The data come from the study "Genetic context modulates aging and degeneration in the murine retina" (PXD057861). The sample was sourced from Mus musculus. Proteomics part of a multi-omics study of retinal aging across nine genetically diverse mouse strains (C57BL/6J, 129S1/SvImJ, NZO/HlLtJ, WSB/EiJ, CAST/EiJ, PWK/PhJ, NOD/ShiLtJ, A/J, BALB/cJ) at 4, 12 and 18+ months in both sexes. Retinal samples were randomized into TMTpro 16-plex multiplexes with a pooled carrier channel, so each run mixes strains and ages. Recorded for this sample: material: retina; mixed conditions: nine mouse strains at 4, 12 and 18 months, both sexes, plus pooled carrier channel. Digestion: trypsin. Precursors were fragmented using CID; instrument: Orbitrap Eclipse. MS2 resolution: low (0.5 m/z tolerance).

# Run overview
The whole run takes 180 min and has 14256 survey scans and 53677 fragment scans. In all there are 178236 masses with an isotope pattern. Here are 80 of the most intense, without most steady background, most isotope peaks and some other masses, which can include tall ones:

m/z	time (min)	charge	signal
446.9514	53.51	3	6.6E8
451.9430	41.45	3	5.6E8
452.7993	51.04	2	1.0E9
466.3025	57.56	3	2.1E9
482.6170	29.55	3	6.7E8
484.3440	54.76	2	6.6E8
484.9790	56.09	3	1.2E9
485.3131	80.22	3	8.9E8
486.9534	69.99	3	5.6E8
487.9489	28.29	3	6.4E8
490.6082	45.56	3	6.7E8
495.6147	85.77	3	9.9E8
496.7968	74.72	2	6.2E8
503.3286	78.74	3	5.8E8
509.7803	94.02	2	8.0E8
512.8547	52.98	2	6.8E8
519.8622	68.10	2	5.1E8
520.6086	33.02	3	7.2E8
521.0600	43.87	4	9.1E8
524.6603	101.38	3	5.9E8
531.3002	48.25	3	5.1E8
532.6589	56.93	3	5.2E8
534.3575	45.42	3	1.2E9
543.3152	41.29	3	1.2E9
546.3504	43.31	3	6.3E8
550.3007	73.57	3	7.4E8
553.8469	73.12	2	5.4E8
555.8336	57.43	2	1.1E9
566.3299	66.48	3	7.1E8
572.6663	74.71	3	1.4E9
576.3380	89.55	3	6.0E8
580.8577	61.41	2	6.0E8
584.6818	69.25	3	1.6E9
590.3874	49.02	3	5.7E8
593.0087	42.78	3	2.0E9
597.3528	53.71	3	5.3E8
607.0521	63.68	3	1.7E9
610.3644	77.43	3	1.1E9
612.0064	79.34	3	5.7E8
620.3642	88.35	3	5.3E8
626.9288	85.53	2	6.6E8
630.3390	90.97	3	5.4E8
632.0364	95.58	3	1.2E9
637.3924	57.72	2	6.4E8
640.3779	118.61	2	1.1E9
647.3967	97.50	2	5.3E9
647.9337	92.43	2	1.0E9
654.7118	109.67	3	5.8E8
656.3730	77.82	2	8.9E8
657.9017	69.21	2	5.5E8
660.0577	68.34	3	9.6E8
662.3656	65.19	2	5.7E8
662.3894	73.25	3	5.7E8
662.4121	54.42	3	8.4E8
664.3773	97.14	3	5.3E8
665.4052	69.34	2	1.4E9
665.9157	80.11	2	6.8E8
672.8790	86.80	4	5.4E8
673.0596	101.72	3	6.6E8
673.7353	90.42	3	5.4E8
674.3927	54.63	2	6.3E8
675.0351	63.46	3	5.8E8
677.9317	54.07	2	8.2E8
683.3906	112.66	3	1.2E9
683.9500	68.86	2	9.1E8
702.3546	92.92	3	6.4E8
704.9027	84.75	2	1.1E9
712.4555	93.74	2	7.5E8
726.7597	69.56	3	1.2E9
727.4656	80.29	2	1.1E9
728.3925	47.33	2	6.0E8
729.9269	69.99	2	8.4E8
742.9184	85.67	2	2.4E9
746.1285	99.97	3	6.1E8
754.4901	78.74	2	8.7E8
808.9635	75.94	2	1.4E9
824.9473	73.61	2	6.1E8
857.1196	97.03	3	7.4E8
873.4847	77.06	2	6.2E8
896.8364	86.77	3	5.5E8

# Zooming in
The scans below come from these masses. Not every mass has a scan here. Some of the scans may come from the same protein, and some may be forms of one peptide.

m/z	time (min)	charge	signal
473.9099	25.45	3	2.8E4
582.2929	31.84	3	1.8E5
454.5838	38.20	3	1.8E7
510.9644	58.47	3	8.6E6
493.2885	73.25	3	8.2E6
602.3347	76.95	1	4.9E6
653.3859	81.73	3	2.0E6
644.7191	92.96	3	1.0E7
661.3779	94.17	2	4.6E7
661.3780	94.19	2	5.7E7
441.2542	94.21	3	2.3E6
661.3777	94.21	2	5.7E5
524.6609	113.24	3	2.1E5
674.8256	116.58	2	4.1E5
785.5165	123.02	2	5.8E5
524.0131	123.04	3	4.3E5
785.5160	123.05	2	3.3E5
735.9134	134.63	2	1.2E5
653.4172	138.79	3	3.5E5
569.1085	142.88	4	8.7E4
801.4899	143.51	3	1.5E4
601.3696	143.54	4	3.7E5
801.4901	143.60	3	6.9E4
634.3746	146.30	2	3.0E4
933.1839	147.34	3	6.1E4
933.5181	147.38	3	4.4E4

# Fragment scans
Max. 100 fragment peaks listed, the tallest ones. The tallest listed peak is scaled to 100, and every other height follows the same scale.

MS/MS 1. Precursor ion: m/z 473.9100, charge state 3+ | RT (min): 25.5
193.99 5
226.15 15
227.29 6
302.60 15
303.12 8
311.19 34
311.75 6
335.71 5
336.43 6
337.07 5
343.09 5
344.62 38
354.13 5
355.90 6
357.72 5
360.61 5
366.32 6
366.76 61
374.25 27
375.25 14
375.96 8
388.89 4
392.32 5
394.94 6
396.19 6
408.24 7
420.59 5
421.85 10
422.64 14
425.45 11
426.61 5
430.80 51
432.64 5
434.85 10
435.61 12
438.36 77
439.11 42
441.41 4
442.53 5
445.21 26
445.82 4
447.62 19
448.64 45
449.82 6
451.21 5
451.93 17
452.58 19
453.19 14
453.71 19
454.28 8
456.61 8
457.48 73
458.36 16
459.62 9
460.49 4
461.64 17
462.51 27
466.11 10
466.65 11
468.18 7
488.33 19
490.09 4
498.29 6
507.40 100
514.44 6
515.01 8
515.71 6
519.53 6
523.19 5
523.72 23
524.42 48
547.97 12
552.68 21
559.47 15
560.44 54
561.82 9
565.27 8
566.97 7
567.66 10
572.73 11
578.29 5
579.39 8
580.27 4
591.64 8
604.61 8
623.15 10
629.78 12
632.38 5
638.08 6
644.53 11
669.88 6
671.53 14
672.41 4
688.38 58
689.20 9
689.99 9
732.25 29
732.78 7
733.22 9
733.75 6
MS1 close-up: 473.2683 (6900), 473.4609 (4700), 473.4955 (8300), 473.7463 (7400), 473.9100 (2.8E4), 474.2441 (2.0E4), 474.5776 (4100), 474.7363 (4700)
Matched peaks:
* 303.12 = y2
* 374.25 = y3
* 445.21 = y4
* 560.44 = y5
* 688.38 = y6
* 344.62 = y6++
* 457.48 = y8++
* 392.32 = b1
* 507.40 = b2
* 430.80 = b5++
* 488.33 = b6++
* 523.72 = b7++
* 559.47 = b8++
* 515.01 = y9++ or b7-H2O++
* 689.20 = y6 isotope
Proposed peptide: [TMTpro]-SDPQQDAAQR, 0.99
From: Calcium-binding protein 4 (Cabp4, Q8VHC5)

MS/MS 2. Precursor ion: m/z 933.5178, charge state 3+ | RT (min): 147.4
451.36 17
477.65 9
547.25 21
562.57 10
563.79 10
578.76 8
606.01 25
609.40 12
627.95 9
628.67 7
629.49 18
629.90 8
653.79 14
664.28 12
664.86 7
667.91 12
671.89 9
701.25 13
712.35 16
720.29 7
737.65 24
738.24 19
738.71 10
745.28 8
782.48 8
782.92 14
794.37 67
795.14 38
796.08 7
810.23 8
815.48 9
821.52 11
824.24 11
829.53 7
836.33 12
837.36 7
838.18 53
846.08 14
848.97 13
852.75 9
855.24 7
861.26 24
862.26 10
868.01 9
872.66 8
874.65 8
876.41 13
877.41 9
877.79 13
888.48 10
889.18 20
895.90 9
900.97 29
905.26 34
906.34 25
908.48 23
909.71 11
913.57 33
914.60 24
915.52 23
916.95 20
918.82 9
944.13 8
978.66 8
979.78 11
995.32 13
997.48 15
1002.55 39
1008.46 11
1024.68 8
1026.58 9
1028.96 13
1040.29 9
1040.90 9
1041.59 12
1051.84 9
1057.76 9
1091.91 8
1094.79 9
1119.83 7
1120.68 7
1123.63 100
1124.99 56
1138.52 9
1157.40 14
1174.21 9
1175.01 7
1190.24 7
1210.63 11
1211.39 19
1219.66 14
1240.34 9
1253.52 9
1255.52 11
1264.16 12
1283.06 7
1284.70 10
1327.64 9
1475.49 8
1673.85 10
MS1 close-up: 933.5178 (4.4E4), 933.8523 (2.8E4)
Matched peaks:
* 451.36 = y1
* 1026.58 = y6
* 1123.63 = y7
* 1210.63 = y8
* 606.01 = y8++
* 1327.64 = b9
* 664.28 = b9++
* 738.24 = b10++
* 794.37 = b11++
* 838.18 = b12++
* 978.66 = b15++
* 1174.21 = b18++
Proposed peptide: [TMTpro]-LFQSEALYAFLSPSPDYLK[TMTpro] with an M+1 precursor, 0.90
From: Sorting nexin-25 (Snx25, Q3ZT31)

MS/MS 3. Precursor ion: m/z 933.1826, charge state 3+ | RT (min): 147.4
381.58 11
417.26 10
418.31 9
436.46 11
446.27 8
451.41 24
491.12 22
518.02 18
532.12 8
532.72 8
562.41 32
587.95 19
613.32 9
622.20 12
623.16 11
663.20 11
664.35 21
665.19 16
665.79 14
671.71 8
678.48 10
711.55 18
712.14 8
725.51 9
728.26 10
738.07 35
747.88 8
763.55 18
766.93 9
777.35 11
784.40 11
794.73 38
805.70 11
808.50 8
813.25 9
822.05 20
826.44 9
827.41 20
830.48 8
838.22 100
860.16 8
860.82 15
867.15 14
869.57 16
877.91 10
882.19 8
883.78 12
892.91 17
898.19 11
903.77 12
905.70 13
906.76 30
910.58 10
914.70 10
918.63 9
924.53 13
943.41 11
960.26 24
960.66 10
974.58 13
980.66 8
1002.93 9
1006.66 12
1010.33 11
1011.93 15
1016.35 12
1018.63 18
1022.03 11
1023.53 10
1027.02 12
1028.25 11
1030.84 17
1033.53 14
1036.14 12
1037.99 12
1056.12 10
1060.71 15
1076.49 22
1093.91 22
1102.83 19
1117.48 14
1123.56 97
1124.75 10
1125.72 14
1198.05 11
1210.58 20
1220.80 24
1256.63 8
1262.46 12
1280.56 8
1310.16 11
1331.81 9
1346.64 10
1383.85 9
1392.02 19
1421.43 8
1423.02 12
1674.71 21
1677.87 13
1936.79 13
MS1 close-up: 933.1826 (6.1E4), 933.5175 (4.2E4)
Matched peaks:
* 451.41 = y1
* 1123.56 = y7
* 562.41 = y7++
* 1210.58 = y8
* 980.66 = b6
* 1256.63 = b8
* 664.35 = b9++
* 738.07 = b10++
* 794.73 = b11++
* 1674.71 = b12
* 838.22 = b12++
* 1036.14 = b16++
* 1076.49 = b7-NH3
* 1117.48 = b17++ or y17++
* 1124.75 = y7 isotope
Proposed peptide: [TMTpro]-LFQSEALYAFLSPSPDYLK[TMTpro], 0.99
From: Sorting nexin-25 (Snx25, Q3ZT31)

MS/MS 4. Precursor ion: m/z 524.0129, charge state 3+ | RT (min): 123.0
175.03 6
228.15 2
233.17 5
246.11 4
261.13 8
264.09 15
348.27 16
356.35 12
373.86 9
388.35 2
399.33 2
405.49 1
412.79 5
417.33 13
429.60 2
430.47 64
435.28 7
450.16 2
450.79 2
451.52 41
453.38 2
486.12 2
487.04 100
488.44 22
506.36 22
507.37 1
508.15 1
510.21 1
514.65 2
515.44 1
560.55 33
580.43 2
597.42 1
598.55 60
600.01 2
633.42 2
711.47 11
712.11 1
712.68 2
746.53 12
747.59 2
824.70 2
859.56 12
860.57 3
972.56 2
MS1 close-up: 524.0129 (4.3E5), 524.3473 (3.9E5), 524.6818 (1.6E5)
Matched peaks:
* 451.52 = y1
* 598.55 = y2
* 711.47 = y3
* 356.35 = y3++
* 412.79 = y4++
* 633.42 = b3
* 746.53 = b4
* 373.86 = b4++
* 859.56 = b5
* 430.47 = b5++
* 972.56 = b6
* 487.04 = b6++
* 560.55 = b7++
* 747.59 = b4 isotope
* 860.57 = b5 isotope
Proposed peptide: [TMTpro]-TNLLILFK[TMTpro], 0.99
From: Lupus La protein homolog (Ssb, P32067)

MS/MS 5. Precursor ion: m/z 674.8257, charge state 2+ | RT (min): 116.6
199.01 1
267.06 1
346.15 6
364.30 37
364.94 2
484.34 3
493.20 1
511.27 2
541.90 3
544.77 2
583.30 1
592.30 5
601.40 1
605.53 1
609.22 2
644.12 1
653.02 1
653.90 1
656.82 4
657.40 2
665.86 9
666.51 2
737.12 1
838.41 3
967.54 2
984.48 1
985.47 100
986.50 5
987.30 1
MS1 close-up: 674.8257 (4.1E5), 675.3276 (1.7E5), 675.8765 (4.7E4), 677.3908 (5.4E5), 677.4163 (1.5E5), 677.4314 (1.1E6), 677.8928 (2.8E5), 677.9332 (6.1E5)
Matched peaks:
* 364.30 = y3
* 838.41 = b5
* 985.47 = b6
* 346.15 = y3-H2O
* 967.54 = b6-H2O
* 665.86 = parent-H2O++
* 986.50 = b6 isotope
Proposed peptide: [TMTpro]-GEMDTFPTF, 0.99
From: ATP synthase peripheral stalk subunit F6, mitochondrial (Atp5pf, P97450)

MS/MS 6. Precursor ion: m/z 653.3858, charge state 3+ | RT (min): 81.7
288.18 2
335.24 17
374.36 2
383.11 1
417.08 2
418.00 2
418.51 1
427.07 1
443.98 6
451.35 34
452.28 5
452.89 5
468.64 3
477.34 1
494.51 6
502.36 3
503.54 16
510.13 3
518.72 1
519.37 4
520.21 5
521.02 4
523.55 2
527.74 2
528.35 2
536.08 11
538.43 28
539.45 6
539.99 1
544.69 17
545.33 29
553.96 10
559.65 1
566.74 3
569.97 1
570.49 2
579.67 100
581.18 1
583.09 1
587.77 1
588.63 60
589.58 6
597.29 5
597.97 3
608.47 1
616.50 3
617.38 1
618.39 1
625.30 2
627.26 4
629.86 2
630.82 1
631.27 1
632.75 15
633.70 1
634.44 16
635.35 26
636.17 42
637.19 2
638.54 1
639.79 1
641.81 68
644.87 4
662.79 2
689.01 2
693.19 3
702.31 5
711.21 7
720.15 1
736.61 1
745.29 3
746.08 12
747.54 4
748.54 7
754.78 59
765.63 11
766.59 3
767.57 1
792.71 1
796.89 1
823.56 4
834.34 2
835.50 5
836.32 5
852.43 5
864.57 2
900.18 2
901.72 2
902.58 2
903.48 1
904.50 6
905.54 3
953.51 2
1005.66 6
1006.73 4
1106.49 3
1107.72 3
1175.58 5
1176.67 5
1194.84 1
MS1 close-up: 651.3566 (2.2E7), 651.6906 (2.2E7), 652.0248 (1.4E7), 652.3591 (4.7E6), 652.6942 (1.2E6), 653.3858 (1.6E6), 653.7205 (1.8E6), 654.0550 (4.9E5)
Matched peaks:
* 451.35 = y1
* 538.43 = y2
* 765.63 = y4
* 852.43 = y5
* 953.51 = y6
* 519.37 = b2
* 632.75 = b3
* 904.50 = b6
* 452.89 = b6++
* 1005.66 = b7
* 503.54 = b7++
* 553.96 = b8++
* 754.78 = b12++
* 634.44 = y3-H2O
* 635.35 = y3-NH3
* 747.54 = y4-H2O
* 748.54 = y4-NH3
* 835.50 = y5-NH3
* 588.63 = b9-H2O++
* 452.28 = y1 isotope
* 539.45 = y2 isotope
* 633.70 = b3 isotope
* 766.59 = y4 isotope
* 905.54 = b6 isotope
* 1006.73 = b7 isotope
Proposed peptide: [TMTpro]-TLLNSATTSLNSK[TMTpro], 0.99
From: T-complex protein 1 subunit delta (Cct4, P80315)

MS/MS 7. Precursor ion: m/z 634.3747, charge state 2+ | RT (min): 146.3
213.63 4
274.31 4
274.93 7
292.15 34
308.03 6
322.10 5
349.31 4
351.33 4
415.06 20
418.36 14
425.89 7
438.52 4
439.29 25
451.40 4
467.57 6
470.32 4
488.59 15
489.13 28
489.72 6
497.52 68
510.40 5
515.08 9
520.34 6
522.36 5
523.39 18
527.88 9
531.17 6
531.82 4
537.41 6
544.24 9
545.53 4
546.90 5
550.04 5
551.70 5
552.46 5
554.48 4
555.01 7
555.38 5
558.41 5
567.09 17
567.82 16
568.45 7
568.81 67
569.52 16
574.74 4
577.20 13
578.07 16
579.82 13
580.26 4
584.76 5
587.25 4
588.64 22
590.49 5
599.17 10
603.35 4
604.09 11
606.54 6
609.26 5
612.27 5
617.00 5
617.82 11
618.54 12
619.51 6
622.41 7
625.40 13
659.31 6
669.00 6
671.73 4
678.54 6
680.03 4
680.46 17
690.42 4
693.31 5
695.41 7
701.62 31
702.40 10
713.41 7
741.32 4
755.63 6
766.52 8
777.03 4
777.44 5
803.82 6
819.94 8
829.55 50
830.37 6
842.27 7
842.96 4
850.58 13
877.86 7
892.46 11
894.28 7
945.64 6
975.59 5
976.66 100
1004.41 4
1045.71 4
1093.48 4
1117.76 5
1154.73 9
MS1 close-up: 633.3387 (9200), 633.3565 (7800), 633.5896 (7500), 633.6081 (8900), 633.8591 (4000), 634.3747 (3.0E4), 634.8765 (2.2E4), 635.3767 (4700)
Matched peaks:
* 292.15 = y2
* 439.29 = y3
* 567.09 = y4
* 680.46 = y5
* 850.58 = y7
* 418.36 = b1
* 588.64 = b3
* 701.62 = b4
* 829.55 = b5
* 976.66 = b6
* 625.40 = parent-H2O++
* 830.37 = b5 isotope
Proposed peptide: [TMTpro]-IGLIQFC[Carbamidomethyl]L, 0.98
From: T-complex protein 1 subunit delta (Cct4, P80315)

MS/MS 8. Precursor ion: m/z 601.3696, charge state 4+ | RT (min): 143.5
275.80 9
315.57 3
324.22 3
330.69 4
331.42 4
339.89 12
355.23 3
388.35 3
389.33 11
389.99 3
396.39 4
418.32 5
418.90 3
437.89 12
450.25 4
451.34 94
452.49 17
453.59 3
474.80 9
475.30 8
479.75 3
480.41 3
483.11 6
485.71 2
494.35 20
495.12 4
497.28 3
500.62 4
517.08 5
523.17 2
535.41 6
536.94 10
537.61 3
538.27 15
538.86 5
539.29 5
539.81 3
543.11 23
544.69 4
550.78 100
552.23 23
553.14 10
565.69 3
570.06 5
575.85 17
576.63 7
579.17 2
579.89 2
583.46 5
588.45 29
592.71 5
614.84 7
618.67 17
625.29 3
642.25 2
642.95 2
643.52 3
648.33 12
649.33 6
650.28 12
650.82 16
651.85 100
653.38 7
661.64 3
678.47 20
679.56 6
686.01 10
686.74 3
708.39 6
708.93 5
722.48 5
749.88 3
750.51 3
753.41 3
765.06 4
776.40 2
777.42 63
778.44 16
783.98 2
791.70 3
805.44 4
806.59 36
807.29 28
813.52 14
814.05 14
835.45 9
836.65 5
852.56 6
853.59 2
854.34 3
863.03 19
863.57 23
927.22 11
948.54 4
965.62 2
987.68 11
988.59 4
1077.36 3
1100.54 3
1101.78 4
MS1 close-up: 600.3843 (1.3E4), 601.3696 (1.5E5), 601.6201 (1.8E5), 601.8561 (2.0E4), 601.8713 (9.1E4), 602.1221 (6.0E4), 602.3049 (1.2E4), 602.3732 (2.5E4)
Matched peaks:
* 451.34 = y1
* 275.80 = y2++
* 678.47 = y3
* 339.89 = y3++
* 651.85 = y9++
* 765.06 = y11++
* 813.52 = y12++
* 535.41 = b2
* 648.33 = b3
* 777.42 = b4
* 437.89 = b5++
* 987.68 = b6
* 550.78 = b7++
* 650.82 = b9++
* 686.01 = b10++
* 806.59 = b12++
* 863.03 = b13++
* 927.22 = b14++
* 452.49 = y1 isotope
* 649.33 = b3 isotope
* 679.56 = y3 isotope
* 778.44 = b4 isotope
* 988.59 = b6 isotope
Proposed peptide: [TMTpro]-ETLEPLIQAAQLLQVK[TMTpro], 0.99
From: Unconventional myosin-Va (Myo5a, Q99104)

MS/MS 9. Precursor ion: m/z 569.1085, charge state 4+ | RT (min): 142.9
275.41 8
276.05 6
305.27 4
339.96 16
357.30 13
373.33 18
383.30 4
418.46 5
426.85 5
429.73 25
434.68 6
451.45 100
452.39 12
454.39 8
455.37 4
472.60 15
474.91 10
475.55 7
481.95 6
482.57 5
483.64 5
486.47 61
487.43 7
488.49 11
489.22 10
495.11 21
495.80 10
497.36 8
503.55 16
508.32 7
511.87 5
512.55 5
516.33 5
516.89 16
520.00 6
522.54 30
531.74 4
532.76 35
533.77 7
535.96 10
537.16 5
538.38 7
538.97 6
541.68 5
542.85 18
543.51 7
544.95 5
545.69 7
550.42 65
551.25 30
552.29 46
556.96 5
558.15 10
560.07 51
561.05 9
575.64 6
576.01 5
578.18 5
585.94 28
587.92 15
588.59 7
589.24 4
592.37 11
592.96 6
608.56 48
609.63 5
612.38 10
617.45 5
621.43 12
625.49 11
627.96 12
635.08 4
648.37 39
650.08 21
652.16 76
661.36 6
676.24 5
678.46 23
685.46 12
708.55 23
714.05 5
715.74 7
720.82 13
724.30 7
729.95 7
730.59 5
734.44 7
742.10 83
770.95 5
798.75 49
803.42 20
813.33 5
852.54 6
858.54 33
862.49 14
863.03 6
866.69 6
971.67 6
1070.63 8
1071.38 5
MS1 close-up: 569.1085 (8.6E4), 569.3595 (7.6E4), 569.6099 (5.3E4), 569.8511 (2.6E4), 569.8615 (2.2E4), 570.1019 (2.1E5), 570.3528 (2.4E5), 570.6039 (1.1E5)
Compared with scan 8, this peptide measures about 129.04 Da lighter. Recurring here: that scan's y1, y3, y3++ and y9++. Shifted by that mass, divided by the ion's charge: scan 8's b4 to 648.37 (b3 here), b6 to 858.54 (b5 here), b7++ to 486.47 (b6++ here), b9++ to 585.94 (b8++ here), b10++ to 621.43 (b9++ here).
Matched peaks:
* 451.45 = y1
* 550.42 = y2
* 678.46 = y3
* 339.96 = y3++
* 516.89 = y6++
* 552.29 = y7++
* 587.92 = y8++
* 652.16 = y9++
* 708.55 = y10++
* 648.37 = b3
* 858.54 = b5
* 971.67 = b6
* 486.47 = b6++
* 585.94 = b8++
* 621.43 = b9++
* 685.46 = b10++
* 742.10 = b11++
* 798.75 = b12++
* 862.49 = b13++
* 612.38 = b9-H2O++
* 452.39 = y1 isotope
* 551.25 = y2 isotope
Proposed peptide: [TMTpro]-TLEPLIQAAQLLQVK[TMTpro], 0.99
From: Unconventional myosin-Va (Myo5a, Q99104)

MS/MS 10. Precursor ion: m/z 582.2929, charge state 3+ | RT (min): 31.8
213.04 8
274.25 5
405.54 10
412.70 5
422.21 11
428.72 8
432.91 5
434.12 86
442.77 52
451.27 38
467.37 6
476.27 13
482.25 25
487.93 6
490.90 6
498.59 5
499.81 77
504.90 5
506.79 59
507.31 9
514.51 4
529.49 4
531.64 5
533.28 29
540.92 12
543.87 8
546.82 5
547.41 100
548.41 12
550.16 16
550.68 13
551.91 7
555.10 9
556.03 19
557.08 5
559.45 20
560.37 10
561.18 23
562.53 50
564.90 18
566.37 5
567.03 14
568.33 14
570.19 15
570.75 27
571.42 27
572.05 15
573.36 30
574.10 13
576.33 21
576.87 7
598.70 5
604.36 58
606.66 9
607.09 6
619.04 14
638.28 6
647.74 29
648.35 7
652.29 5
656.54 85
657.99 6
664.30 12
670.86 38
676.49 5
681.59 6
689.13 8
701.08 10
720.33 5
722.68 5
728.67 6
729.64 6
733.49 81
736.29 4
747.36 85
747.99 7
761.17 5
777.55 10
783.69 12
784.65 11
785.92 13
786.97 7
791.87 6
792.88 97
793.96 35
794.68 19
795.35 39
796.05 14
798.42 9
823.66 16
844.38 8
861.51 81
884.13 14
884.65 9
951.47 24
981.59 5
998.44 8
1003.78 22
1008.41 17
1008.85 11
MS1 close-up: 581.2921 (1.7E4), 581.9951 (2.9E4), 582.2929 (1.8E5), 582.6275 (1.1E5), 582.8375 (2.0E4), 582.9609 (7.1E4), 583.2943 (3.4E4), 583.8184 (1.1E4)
Matched peaks:
* 274.25 = y2
* 533.28 = y4
* 604.36 = y5
* 733.49 = y6
* 861.51 = y7
* 998.44 = y8
* 499.81 = y8++
* 656.54 = y11++
* 434.12 = b1
* 747.36 = b4
* 884.65 = b5
* 442.77 = b5++
* 506.79 = b6++
* 571.42 = b7++
* 606.66 = b8++
* 670.86 = b9++
* 785.92 = b11++
* 576.33 = parent-H2O+++
Proposed peptide: [TMTpro]-EPSEHQEAQMVR, 0.99
From: Leucine-rich repeat, immunoglobulin-like domain and transmembrane domain-containing protein 1 (Lrit1, Q8K099)

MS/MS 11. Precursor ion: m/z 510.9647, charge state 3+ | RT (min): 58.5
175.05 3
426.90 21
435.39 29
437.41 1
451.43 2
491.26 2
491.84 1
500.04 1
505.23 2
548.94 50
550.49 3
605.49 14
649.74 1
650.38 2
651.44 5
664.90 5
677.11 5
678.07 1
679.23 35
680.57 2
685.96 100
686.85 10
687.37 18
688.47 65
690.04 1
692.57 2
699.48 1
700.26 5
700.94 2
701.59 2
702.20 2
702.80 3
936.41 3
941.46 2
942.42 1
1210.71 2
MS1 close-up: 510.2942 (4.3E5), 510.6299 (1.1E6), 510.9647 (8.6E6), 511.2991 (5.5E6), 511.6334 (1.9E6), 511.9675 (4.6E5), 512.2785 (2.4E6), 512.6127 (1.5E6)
Matched peaks:
* 175.05 = y1
* 435.39 = y3
* 550.49 = y4
* 426.90 = b2++
* 548.94 = b4++
* 605.49 = b5++
* 679.23 = y5 or b6++
Proposed peptide: [TMTpro]-K[TMTpro]DEDLFR, 0.85
From: Barrier-to-autointegration factor (Banf1, O54962)

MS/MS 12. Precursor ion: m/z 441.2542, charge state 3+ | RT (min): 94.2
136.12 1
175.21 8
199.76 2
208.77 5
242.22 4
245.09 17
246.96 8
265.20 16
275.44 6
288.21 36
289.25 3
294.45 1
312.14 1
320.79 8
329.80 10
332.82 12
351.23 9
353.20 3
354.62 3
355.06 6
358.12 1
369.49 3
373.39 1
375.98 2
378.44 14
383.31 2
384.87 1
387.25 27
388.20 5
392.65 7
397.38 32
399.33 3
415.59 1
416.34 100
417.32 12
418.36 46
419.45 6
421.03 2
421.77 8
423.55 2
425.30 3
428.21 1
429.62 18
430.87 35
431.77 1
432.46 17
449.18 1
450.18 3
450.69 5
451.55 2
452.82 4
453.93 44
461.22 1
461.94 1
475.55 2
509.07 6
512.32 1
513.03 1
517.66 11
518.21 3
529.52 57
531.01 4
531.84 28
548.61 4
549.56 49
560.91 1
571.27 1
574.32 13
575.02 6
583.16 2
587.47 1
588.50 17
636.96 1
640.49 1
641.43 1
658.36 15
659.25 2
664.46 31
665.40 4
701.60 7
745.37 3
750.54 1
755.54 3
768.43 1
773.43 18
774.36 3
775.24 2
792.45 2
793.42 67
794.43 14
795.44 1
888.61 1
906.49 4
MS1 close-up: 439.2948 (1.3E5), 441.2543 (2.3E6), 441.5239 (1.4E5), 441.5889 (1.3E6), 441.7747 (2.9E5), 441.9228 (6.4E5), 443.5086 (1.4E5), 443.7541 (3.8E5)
Matched peaks:
* 175.21 = y1
* 288.21 = y2
* 416.34 = y3
* 208.77 = y3++
* 529.52 = y4
* 265.20 = y4++
* 658.36 = y5
* 329.80 = y5++
* 773.43 = y6
* 387.25 = y6++
* 452.82 = y7++
* 418.36 = b1
* 549.56 = b2
* 664.46 = b3
* 332.82 = b3++
* 793.42 = b4
* 397.38 = b4++
* 906.49 = b5
* 453.93 = b5++
* 517.66 = b6++
* 574.32 = b7++
* 399.33 = y3-NH3
* 378.44 = y6-H2O++
* 417.32 = y3 isotope
* 419.45 = b1 isotope
* 659.25 = y5 isotope
* 665.40 = b3 isotope
* 774.36 = y6 isotope
* 794.43 = b4 isotope
Proposed peptide: [TMTpro]-LMDELQLR, 0.99
From: Rod outer segment membrane protein 1 (Rom1, P32958)

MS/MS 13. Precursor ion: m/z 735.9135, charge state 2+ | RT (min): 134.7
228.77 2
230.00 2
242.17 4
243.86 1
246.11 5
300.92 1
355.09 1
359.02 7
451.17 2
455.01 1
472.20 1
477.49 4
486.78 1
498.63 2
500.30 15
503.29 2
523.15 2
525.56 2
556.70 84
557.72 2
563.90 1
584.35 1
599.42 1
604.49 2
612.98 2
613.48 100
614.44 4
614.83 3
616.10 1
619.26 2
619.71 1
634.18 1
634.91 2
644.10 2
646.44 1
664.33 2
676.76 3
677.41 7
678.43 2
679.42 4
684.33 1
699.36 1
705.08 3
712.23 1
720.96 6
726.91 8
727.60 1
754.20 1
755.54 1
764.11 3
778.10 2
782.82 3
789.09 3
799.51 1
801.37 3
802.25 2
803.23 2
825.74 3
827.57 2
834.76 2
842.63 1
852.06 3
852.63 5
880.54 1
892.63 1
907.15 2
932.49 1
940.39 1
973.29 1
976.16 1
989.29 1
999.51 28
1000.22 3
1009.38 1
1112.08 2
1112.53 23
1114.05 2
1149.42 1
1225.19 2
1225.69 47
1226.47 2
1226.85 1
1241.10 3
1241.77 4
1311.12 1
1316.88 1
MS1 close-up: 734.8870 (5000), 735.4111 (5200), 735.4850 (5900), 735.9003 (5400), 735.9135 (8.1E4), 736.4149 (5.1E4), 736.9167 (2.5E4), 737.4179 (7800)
Matched peaks:
* 246.11 = y2
* 359.02 = y3
* 619.26 = y5
* 999.51 = b6
* 1112.53 = b7
* 1225.69 = b8
* 726.91 = parent-H2O++
Proposed peptide: [TMTpro]-TAPDYFLLQV, 0.99
From: SUMO-activating enzyme subunit 1 (Sae1, Q9R1T2)

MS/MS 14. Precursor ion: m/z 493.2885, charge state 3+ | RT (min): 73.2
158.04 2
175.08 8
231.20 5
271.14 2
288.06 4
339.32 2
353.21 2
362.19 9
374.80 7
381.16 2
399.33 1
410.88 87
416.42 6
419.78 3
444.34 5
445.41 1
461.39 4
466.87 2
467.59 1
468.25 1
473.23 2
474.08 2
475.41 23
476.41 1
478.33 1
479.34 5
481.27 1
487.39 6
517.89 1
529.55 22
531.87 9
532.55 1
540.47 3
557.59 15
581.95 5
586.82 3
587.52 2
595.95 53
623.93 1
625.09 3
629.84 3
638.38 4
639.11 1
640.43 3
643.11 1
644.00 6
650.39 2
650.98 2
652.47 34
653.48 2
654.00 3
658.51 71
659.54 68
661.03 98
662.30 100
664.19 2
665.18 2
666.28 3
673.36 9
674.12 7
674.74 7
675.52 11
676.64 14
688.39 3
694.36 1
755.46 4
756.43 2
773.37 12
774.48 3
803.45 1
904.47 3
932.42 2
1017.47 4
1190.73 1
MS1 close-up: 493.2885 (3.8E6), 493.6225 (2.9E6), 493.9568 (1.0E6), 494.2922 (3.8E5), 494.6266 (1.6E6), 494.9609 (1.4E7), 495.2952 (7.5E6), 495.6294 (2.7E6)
Compared with scan 12, this peptide measures about 156.10 Da heavier. Shared peaks include that scan's y1, y3, y4, y5 and y6. Shifted by that mass, divided by the ion's charge: scan 12's b3++ to 410.88 (b4++ here), b4++ to 475.41 (b5++ here), b5++ to 531.87 (b6++ here), b6++ to 595.95 (b7++ here), b7++ to 652.47 (b8++ here).
Matched peaks:
* 175.08 = y1
* 416.42 = y3
* 529.55 = y4
* 658.51 = y5
* 773.37 = y6
* 904.47 = y7
* 461.39 = b1
* 410.88 = b4++
* 475.41 = b5++
* 531.87 = b6++
* 1190.73 = b7
* 595.95 = b7++
* 652.47 = b8++
* 755.46 = y6-H2O
* 557.59 = b2-NH3
* 756.43 = y6-H2O isotope
* 774.48 = y6 isotope
Proposed peptide: [TMTpro]-RLMDELQLR, 0.99
From: Rod outer segment membrane protein 1 (Rom1, P32958)

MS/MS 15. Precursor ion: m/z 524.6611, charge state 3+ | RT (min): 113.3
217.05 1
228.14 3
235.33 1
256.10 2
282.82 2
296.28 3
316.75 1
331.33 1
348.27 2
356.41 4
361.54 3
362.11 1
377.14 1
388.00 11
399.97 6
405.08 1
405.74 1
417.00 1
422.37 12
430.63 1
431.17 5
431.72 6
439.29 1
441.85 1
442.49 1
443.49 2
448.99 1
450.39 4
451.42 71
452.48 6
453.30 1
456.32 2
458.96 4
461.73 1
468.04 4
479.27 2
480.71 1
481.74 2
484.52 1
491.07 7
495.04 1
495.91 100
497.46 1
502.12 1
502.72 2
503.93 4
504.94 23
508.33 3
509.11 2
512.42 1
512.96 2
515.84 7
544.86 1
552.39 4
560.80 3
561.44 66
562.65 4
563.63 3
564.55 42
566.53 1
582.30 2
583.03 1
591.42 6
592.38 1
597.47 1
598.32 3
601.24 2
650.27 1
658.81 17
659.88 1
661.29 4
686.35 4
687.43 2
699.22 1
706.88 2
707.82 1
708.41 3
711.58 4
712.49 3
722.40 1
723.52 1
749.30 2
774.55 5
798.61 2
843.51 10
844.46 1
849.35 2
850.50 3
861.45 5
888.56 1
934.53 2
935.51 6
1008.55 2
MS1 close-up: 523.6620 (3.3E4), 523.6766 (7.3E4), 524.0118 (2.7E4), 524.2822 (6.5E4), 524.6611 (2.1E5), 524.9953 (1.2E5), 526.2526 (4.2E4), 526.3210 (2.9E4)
Matched peaks:
* 451.42 = y1
* 564.55 = y2
* 711.58 = y3
* 798.61 = y4
* 399.97 = y4++
* 774.55 = b5
* 388.00 = b5++
* 861.45 = b6
* 1008.55 = b7
* 504.94 = b7++
* 561.44 = b8++
* 843.51 = b6-H2O
* 422.37 = b6-H2O++
* 495.91 = b7-H2O++
* 348.27 = a1
* 452.48 = y1 isotope
* 844.46 = b6-H2O isotope
Proposed peptide: [TMTpro]-AEGVLSFLK[TMTpro], 0.99
From: Glutamate rich 1 (Erich1, E9PY43)

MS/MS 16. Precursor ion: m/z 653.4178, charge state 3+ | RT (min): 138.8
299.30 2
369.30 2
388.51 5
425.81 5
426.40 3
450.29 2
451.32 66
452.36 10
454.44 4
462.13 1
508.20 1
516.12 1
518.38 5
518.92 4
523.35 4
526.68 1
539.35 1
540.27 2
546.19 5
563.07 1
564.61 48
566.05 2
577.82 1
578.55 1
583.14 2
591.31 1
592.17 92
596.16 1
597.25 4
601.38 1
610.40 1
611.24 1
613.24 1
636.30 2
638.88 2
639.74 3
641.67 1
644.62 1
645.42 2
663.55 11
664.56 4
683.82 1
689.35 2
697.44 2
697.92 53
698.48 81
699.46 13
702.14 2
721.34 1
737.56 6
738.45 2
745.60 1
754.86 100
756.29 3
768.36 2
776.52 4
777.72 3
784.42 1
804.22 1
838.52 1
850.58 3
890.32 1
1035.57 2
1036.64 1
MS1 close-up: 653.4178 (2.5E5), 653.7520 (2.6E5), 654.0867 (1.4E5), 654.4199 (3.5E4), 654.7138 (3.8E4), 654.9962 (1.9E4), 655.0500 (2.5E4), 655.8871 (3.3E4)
Matched peaks:
* 451.32 = y1
* 564.61 = y2
* 663.55 = y3
* 776.52 = y4
* 737.56 = b4
* 850.58 = b5
* 454.44 = b6++
* 1035.57 = b7
* 518.38 = b7++
* 592.17 = b8++
* 697.92 = b10++
* 754.86 = b11++
* 452.36 = y1 isotope
* 664.56 = y3 isotope
* 738.45 = b4 isotope
* 1036.64 = b7 isotope
Proposed peptide: [TMTpro]-AYVVLGQFLVLK[TMTpro], 0.99
From: Barrier-to-autointegration factor (Banf1, O54962)

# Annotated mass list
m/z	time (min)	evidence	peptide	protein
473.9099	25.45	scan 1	[TMTpro]-SDPQQDAAQR	Cabp4
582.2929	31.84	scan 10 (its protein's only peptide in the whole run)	[TMTpro]-EPSEHQEAQMVR	Lrit1 (rests on one peptide)
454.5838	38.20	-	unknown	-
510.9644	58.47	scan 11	[TMTpro]-K[TMTpro]DEDLFR	Banf1
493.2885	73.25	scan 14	[TMTpro]-RLMDELQLR	Rom1
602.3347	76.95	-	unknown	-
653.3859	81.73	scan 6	[TMTpro]-TLLNSATTSLNSK[TMTpro]	Cct4
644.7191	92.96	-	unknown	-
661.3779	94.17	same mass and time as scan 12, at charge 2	[TMTpro]-LMDELQLR	Rom1
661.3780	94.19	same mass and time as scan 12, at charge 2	[TMTpro]-LMDELQLR	Rom1
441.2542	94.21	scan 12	[TMTpro]-LMDELQLR	Rom1
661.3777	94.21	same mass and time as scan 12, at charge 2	[TMTpro]-LMDELQLR	Rom1
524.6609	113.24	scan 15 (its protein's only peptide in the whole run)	[TMTpro]-AEGVLSFLK[TMTpro]	Erich1 (rests on one peptide)
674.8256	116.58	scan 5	[TMTpro]-GEMDTFPTF	Atp5pf
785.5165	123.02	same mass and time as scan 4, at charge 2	[TMTpro]-TNLLILFK[TMTpro]	Ssb
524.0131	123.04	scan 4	[TMTpro]-TNLLILFK[TMTpro]	Ssb
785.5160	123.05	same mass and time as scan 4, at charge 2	[TMTpro]-TNLLILFK[TMTpro]	Ssb
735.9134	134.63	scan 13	[TMTpro]-TAPDYFLLQV	Sae1
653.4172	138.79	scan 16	[TMTpro]-AYVVLGQFLVLK[TMTpro]	Banf1
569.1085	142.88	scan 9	[TMTpro]-TLEPLIQAAQLLQVK[TMTpro]	Myo5a
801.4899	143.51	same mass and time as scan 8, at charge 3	[TMTpro]-ETLEPLIQAAQLLQVK[TMTpro]	Myo5a
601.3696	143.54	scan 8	[TMTpro]-ETLEPLIQAAQLLQVK[TMTpro]	Myo5a
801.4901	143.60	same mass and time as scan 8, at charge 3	[TMTpro]-ETLEPLIQAAQLLQVK[TMTpro]	Myo5a
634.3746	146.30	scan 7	[TMTpro]-IGLIQFC[Carbamidomethyl]L	Cct4
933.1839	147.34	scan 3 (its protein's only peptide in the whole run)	[TMTpro]-LFQSEALYAFLSPSPDYLK[TMTpro]	Snx25 (rests on one peptide)
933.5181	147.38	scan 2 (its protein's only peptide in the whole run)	[TMTpro]-LFQSEALYAFLSPSPDYLK[TMTpro] with an M+1 precursor	Snx25 (rests on one peptide)

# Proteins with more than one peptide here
- Scans 6 and 7: 2 peptides of T-complex protein 1 subunit delta (Cct4, P80315). These scans cover residues 162-174 and 246-253 of its 539 residues.
- Scans 8 and 9: 2 peptides of Unconventional myosin-Va (Myo5a, Q99104). These scans cover residues 1740-1755 of its 1853 residues.
- Scans 11 and 16: 2 peptides of Barrier-to-autointegration factor (Banf1, O54962). These scans cover residues 42-60 of its 89 residues.
- Scans 12 and 14: 2 peptides of Rod outer segment membrane protein 1 (Rom1, P32958). These scans cover residues 157-165 of its 351 residues.